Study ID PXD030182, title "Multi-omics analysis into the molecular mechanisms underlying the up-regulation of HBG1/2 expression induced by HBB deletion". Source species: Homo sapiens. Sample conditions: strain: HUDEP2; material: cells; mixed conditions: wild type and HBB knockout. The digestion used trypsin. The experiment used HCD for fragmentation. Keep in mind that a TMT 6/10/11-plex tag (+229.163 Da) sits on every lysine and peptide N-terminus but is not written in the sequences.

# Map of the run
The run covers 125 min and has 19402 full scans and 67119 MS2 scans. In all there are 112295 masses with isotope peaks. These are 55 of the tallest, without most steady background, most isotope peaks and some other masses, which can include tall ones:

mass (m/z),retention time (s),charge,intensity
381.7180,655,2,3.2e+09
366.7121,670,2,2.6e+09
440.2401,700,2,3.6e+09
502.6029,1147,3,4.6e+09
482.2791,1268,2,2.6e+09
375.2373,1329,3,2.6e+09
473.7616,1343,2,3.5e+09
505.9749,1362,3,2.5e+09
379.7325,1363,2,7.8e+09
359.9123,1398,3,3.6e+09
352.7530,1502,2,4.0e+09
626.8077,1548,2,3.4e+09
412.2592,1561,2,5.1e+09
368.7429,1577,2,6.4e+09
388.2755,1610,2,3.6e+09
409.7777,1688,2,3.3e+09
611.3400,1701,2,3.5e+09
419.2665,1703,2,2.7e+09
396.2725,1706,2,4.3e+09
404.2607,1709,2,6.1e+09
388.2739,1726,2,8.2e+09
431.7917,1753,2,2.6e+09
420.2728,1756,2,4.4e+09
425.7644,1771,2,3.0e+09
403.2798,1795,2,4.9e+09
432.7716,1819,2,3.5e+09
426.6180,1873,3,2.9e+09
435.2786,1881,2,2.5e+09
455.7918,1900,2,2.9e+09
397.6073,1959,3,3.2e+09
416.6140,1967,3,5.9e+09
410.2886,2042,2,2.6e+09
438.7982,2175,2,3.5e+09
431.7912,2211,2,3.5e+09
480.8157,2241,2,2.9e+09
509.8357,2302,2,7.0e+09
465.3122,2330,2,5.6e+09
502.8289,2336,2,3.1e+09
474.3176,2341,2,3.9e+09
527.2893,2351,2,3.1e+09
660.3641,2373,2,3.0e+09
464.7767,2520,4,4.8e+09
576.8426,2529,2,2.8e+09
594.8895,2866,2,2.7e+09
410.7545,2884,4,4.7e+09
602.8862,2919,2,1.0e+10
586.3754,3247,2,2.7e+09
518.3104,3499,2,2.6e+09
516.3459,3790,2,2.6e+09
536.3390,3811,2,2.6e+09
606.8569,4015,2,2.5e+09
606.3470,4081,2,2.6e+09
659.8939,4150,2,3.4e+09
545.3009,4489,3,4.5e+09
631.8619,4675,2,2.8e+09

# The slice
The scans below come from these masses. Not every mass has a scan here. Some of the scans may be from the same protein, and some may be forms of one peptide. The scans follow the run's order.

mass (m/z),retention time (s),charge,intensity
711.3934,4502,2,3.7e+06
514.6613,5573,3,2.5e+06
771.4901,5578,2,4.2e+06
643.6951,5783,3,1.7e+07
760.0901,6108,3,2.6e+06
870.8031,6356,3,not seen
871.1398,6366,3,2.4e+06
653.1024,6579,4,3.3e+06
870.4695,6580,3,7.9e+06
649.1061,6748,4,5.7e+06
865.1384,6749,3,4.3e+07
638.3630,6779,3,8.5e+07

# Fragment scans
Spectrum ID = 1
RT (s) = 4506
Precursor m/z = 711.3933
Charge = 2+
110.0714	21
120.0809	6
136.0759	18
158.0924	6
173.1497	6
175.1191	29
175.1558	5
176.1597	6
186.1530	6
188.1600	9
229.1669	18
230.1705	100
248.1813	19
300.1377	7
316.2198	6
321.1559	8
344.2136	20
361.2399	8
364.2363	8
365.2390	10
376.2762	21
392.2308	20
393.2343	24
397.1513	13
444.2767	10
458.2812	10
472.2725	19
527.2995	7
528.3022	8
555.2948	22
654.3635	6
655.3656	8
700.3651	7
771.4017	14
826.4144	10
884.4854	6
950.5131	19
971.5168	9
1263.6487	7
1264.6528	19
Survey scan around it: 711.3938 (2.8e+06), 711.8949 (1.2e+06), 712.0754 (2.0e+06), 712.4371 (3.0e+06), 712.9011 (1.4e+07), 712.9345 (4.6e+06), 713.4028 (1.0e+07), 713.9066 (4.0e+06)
Putative peptide: NQPMALSLYR
Reliability: near certain
Marked peaks:
* 175.1191 = y1
* 950.5131 = y8
* 344.2136 = b1
* 472.2725 = b2
* 700.3651 = b4
* 771.4017 = b5
* 884.4854 = b6
* 971.5168 = b7
* 158.0924 = y1-NH3
* 321.1559 = y2-NH3
* 316.2198 = a1
* 444.2767 = a2
* 300.1377 = internal PMA
* 136.0759 = immonium Y
* 230.1705 = tag ion

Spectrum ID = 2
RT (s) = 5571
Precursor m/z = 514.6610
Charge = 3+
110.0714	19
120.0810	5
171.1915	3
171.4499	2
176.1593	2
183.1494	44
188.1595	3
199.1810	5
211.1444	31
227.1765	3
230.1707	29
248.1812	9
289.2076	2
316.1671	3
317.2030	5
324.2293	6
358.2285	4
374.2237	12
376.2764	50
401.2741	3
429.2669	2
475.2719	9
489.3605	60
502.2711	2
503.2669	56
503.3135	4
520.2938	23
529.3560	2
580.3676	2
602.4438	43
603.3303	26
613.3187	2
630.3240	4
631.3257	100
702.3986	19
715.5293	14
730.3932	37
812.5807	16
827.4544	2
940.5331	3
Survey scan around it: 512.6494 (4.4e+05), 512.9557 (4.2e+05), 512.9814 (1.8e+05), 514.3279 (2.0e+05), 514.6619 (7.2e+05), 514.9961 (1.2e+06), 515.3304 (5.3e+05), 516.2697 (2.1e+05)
Putative peptide: SGEQVPLLLK
Reliability: near certain
Marked peaks:
* 376.2764 = y1
* 489.3605 = y2
* 602.4438 = y3
* 715.5293 = y4
* 812.5807 = y5
* 317.2030 = b1
* 374.2237 = b2
* 503.2669 = b3
* 631.3257 = b4
* 730.3932 = b5
* 827.4544 = b6
* 940.5331 = b7
* 613.3187 = b4-H2O
* 289.2076 = a1
* 475.2719 = a3
* 603.3303 = a4
* 702.3986 = a5
* 183.1494 = internal PL-CO
* 199.1810 = internal LL-CO
* 211.1444 = internal PL
* 227.1765 = internal LL
* 324.2293 = internal PLL
* 230.1707 = tag ion

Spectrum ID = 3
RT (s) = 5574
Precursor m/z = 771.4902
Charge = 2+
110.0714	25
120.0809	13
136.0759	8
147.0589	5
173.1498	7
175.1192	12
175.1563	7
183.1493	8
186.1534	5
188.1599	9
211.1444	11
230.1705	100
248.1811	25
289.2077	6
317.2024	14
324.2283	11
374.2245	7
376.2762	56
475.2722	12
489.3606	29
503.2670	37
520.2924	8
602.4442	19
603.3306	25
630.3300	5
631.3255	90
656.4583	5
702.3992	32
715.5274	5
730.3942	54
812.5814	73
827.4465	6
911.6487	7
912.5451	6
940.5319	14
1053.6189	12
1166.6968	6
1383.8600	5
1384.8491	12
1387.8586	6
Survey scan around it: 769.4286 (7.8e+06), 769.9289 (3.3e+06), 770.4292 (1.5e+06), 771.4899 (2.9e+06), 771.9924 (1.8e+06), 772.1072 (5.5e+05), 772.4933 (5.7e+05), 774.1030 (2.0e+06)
Same neutral mass as scan 2, in a different charge state and at about the same time. The peaks in common include scan 2's b5, b6, b7, y1, y2, y3, y4 and y5.
Putative peptide: SGEQVPLLLK
Reliability: near certain
Marked peaks:
* 376.2762 = y1
* 489.3606 = y2
* 602.4442 = y3
* 715.5274 = y4
* 812.5814 = y5
* 911.6487 = y6
* 317.2024 = b1
* 374.2245 = b2
* 503.2670 = b3
* 631.3255 = b4
* 730.3942 = b5
* 827.4465 = b6
* 940.5319 = b7
* 1053.6189 = b8
* 1166.6968 = b9
* 289.2077 = a1
* 475.2722 = a3
* 603.3306 = a4
* 702.3992 = a5
* 183.1493 = internal PL-CO
* 211.1444 = internal PL
* 324.2283 = internal PLL
* 230.1705 = tag ion

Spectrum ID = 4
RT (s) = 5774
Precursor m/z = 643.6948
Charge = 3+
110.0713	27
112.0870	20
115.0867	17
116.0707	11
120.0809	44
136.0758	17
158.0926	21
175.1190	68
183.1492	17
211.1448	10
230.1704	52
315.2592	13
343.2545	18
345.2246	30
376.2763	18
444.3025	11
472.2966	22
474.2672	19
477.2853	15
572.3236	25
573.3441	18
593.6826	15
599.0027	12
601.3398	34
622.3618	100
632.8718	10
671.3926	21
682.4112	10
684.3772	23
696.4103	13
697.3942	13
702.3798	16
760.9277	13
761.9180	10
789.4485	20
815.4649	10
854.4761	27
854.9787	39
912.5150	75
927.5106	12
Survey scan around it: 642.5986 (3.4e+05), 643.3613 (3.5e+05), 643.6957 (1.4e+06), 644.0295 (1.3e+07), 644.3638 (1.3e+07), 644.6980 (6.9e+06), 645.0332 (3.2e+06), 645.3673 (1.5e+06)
Putative peptide: LEEM[Oxidation]LRPLVEEGLR
Reliability: near certain
Marked peaks:
* 175.1190 = y1
* 345.2246 = y3
* 474.2672 = y4
* 702.3798 = y6
* 815.4649 = y7
* 912.5150 = y8
* 343.2545 = b1
* 472.2966 = b2
* 601.3398 = b3
* 158.0926 = y1-NH3
* 684.3772 = b4-CH4SO
* 315.2592 = a1
* 444.3025 = a2
* 573.3441 = a3
* 622.3618 = prec-CH4SO³⁺
* 112.0870 = immonium R-NH3
* 230.1704 = tag ion

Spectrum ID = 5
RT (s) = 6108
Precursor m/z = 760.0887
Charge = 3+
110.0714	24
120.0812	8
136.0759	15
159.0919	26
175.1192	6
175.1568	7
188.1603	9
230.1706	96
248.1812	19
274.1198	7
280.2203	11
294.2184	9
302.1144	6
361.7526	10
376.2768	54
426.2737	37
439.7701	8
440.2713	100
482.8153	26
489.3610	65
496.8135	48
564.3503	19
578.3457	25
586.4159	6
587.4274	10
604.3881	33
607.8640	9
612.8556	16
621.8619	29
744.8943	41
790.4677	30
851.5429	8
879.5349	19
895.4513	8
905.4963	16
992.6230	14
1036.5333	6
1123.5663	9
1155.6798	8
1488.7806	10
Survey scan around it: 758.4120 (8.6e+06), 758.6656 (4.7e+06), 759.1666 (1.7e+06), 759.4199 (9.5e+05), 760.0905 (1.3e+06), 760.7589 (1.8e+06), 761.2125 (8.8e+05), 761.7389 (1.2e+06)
Putative peptide: KYELYSMDWDLK
Reliability: near certain
Marked peaks:
* 376.2768 = y1
* 489.3610 = y2
* 604.3881 = y3
* 790.4677 = y4
* 905.4963 = y5
* 1036.5333 = y6
* 1123.5663 = y7
* 587.4274 = b1
* 294.2184 = b1²⁺
* 879.5349 = b3
* 440.2713 = b3²⁺
* 992.6230 = b4
* 496.8135 = b4²⁺
* 1155.6798 = b5
* 578.3457 = b5²⁺
* 621.8619 = b6²⁺
* 1488.7806 = b8
* 744.8943 = b8²⁺
* 895.4513 = b10²⁺
* 612.8556 = b6-H2O²⁺
* 851.5429 = a3
* 274.1198 = internal DW-CO
* 302.1144 = internal DW
* 136.0759 = immonium Y
* 159.0919 = immonium W
* 230.1706 = tag ion

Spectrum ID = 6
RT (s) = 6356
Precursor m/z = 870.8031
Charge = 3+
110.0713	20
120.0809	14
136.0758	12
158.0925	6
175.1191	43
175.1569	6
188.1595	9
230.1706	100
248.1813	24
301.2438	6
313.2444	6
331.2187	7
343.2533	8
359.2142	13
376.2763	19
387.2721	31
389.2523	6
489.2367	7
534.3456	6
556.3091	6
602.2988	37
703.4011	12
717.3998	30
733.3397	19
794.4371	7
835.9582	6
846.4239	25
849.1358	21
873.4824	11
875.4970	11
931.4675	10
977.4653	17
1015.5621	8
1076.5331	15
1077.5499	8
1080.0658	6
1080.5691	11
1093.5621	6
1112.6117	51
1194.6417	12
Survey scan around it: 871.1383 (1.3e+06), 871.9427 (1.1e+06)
Putative peptide: EGADMLMVKPGM[Oxidation]PYLDIVR with an M+1 precursor
Reliability: near certain
Marked peaks:
* 175.1191 = y1
* 387.2721 = y3
* 875.4970 = y7
* 359.2142 = b1
* 602.2988 = b4
* 733.3397 = b5
* 846.4239 = b6
* 977.4653 = b7
* 1076.5331 = b8
* 717.3998 = b9²⁺
* 794.4371 = b11²⁺
* 158.0925 = y1-NH3
* 1015.5621 = y9-CH4SO
* 1112.6117 = y10-CH4SO
* 873.4824 = y13-H2O²⁺
* 331.2187 = a1
* 849.1358 = prec-CH4SO³⁺
* 489.2367 = internal PYLD
* 136.0758 = immonium Y
* 230.1706 = tag ion

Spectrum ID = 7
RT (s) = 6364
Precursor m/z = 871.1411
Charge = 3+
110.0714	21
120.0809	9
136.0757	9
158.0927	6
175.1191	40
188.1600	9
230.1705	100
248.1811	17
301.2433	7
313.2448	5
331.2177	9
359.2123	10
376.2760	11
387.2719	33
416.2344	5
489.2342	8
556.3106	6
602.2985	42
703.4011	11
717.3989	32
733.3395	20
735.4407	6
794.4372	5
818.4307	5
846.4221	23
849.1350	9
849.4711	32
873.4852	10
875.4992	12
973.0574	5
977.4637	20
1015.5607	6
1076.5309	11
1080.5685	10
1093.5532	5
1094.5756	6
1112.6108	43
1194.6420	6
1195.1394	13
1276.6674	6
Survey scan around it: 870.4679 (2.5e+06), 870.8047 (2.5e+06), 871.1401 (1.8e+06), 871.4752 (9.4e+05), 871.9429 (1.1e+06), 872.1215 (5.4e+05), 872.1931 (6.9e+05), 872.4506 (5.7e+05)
Putative peptide: EGADMLMVKPGM[Oxidation]PYLDIVR with an M+2 precursor
Reliability: near certain
Marked peaks:
* 175.1191 = y1
* 387.2719 = y3
* 875.4992 = y7
* 359.2123 = b1
* 416.2344 = b2
* 602.2985 = b4
* 733.3395 = b5
* 846.4221 = b6
* 977.4637 = b7
* 1076.5309 = b8
* 717.3989 = b9²⁺
* 794.4372 = b11²⁺
* 158.0927 = y1-NH3
* 1015.5607 = y9-CH4SO
* 1112.6108 = y10-CH4SO
* 873.4852 = y13-H2O²⁺
* 331.2177 = a1
* 818.4307 = a6
* 849.1350 = prec-CH4SO³⁺
* 489.2342 = internal PYLD
* 136.0757 = immonium Y
* 230.1705 = tag ion
* 849.4711 = prec-CH4SO³⁺ 13C

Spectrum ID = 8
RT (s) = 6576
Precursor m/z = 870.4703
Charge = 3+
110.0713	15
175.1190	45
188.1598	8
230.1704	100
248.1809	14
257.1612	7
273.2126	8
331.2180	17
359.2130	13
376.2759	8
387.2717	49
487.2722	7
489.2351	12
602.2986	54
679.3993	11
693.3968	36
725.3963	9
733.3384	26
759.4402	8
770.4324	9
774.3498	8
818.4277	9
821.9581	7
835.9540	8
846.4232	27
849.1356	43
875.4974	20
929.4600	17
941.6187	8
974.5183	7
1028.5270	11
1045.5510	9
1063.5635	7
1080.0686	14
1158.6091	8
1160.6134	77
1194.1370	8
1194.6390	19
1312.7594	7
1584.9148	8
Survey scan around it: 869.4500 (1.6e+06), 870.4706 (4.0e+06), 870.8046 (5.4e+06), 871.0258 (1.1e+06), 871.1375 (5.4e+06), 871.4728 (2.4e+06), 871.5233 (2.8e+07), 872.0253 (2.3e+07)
Putative peptide: EGADMLM[Oxidation]VKPGMPYLDIVR
Reliability: near certain
Marked peaks:
* 175.1190 = y1
* 387.2717 = y3
* 875.4974 = y7
* 1063.5635 = y9
* 1160.6134 = y10
* 759.4402 = y11²⁺
* 359.2130 = b1
* 487.2722 = b3
* 602.2986 = b4
* 733.3384 = b5
* 846.4232 = b6
* 725.3963 = b9²⁺
* 257.1612 = y2-NH3
* 1045.5510 = y9-H2O
* 929.4600 = b7-CH4SO
* 1028.5270 = b8-CH4SO
* 331.2180 = a1
* 818.4277 = a6
* 849.1356 = prec-CH4SO³⁺
* 489.2351 = internal PYLD
* 230.1704 = tag ion

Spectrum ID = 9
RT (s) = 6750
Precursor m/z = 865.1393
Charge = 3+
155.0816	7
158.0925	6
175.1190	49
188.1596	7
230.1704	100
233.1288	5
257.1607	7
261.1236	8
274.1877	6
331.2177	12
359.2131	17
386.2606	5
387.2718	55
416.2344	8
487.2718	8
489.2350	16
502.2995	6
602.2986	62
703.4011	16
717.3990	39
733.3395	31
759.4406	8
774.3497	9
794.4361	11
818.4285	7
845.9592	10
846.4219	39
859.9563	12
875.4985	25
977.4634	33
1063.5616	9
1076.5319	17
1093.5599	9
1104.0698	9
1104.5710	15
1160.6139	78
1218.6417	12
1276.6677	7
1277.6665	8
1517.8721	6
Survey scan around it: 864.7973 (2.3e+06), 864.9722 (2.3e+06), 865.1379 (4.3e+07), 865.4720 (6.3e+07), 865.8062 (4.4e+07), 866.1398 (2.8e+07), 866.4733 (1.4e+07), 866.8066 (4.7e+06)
Relative to scan 8, the neutral mass is about 15.99 Da lighter. The peaks in common include that scan's b5, b6, y1, y3, y7, y9, y10 and y11²⁺. Shifted by that mass, divided by the ion's charge: scan 8's b9²⁺ to 717.3990.
Putative peptide: EGADMLMVKPGMPYLDIVR
Reliability: near certain
Marked peaks:
* 175.1190 = y1
* 274.1877 = y2
* 387.2718 = y3
* 502.2995 = y4
* 875.4985 = y7
* 1063.5616 = y9
* 1160.6139 = y10
* 1517.8721 = y11
* 759.4406 = y11²⁺
* 359.2131 = b1
* 416.2344 = b2
* 487.2718 = b3
* 602.2986 = b4
* 733.3395 = b5
* 846.4219 = b6
* 977.4634 = b7
* 1076.5319 = b8
* 717.3990 = b9²⁺
* 794.4361 = b11²⁺
* 859.9563 = b12²⁺
* 1104.0698 = b16²⁺
* 158.0925 = y1-NH3
* 257.1607 = y2-NH3
* 331.2177 = a1
* 818.4285 = a6
* 155.0816 = internal PG
* 233.1288 = internal PY-CO
* 261.1236 = internal PY
* 489.2350 = internal PYLD
* 230.1704 = tag ion
* 1104.5710 = b16²⁺ 13C

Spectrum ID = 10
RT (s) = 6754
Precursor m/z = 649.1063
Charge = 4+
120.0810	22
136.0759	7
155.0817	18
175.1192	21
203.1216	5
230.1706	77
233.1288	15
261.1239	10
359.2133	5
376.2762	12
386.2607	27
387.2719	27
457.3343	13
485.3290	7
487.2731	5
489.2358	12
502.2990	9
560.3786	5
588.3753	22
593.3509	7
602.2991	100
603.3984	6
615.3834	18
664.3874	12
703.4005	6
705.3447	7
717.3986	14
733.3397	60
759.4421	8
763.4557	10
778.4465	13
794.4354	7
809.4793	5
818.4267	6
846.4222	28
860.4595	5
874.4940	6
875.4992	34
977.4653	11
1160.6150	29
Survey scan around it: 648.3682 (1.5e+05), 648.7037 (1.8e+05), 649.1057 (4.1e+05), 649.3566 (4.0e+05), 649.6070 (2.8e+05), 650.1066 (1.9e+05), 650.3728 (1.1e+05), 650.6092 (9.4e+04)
Same neutral mass as scan 9, in a different charge state and at about the same time. Shared peaks include that scan's b9²⁺, b11²⁺, y1, y3, y4, y7, y10 and y11²⁺.
Putative peptide: EGADMLMVKPGMPYLDIVR
Reliability: near certain
Marked peaks:
* 175.1192 = y1
* 387.2719 = y3
* 502.2990 = y4
* 615.3834 = y5
* 778.4465 = y6
* 875.4992 = y7
* 1160.6150 = y10
* 759.4421 = y11²⁺
* 874.4940 = y13²⁺
* 359.2133 = b1
* 487.2731 = b3
* 602.2991 = b4
* 733.3397 = b5
* 846.4222 = b6
* 977.4653 = b7
* 717.3986 = b9²⁺
* 794.4354 = b11²⁺
* 705.3447 = a5
* 818.4267 = a6
* 155.0817 = internal PG
* 233.1288 = internal PY-CO
* 261.1239 = internal PY
* 457.3343 = internal VK
* 489.2358 = internal PYLD
* 588.3753 = internal MVK
* 136.0759 = immonium Y
* 230.1706 = tag ion

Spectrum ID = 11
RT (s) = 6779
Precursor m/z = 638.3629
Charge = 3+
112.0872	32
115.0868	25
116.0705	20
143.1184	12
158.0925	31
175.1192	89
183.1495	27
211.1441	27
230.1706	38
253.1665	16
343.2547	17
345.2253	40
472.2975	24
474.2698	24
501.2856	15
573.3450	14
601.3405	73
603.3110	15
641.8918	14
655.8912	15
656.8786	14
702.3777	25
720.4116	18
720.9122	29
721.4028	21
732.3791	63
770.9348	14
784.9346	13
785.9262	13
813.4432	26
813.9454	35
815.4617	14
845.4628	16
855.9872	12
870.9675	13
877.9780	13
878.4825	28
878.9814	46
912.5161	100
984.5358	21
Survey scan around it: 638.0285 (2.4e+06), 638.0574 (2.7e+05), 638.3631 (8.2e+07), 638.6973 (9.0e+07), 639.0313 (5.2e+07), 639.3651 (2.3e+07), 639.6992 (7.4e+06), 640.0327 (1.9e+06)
Compared with scan 4, the neutral mass is about 16.00 Da lighter. The peaks in common include that scan's b2, b3, y1, y3, y4, y6, y7 and y8.
Putative peptide: LEEMLRPLVEEGLR
Reliability: near certain
Marked peaks:
* 175.1192 = y1
* 345.2253 = y3
* 474.2698 = y4
* 603.3110 = y5
* 702.3777 = y6
* 815.4617 = y7
* 912.5161 = y8
* 656.8786 = y11²⁺
* 721.4028 = y12²⁺
* 785.9262 = y13²⁺
* 343.2547 = b1
* 472.2975 = b2
* 601.3405 = b3
* 732.3791 = b4
* 845.4628 = b5
* 501.2856 = b6²⁺
* 655.8912 = b9²⁺
* 720.4116 = b10²⁺
* 784.9346 = b11²⁺
* 813.4432 = b12²⁺
* 158.0925 = y1-NH3
* 984.5358 = b6-NH3
* 573.3450 = a3
* 183.1495 = internal PL-CO
* 211.1441 = internal PL
* 112.0872 = immonium R-NH3
* 230.1706 = tag ion
* 720.9122 = b10²⁺ 13C
* 813.9454 = b12²⁺ 13C

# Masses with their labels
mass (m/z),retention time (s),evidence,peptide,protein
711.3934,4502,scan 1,NQPMALSLYR,VPS16
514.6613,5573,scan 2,SGEQVPLLLK,VPS16
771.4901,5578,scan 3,SGEQVPLLLK,VPS16
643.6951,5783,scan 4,LEEM[Oxidation]LRPLVEEGLR,ALAD
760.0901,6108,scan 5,KYELYSMDWDLK,VPS16
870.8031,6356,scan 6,EGADMLMVKPGM[Oxidation]PYLDIVR with an M+1 precursor,ALAD
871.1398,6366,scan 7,EGADMLMVKPGM[Oxidation]PYLDIVR with an M+2 precursor,ALAD
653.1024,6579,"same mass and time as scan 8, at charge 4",EGADMLM[Oxidation]VKPGMPYLDIVR,ALAD
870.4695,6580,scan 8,EGADMLM[Oxidation]VKPGMPYLDIVR,ALAD
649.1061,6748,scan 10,EGADMLMVKPGMPYLDIVR,ALAD
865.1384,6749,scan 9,EGADMLMVKPGMPYLDIVR,ALAD
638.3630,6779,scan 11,LEEMLRPLVEEGLR,ALAD

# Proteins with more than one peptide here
- Scans 1, 2, 3 and 5: 3 peptides of Vacuolar protein sorting-associated protein 16 homolog (VPS16, Q9H269). These scans cover residues 19-30, 545-554 and 596-605 of its 839 residues.
- Scans 4, 6, 7, 8, 9, 10 and 11: 2 peptides of Delta-aminolevulinic acid dehydratase (ALAD, P13716). These scans cover residues 61-74 and 244-262 of its 330 residues.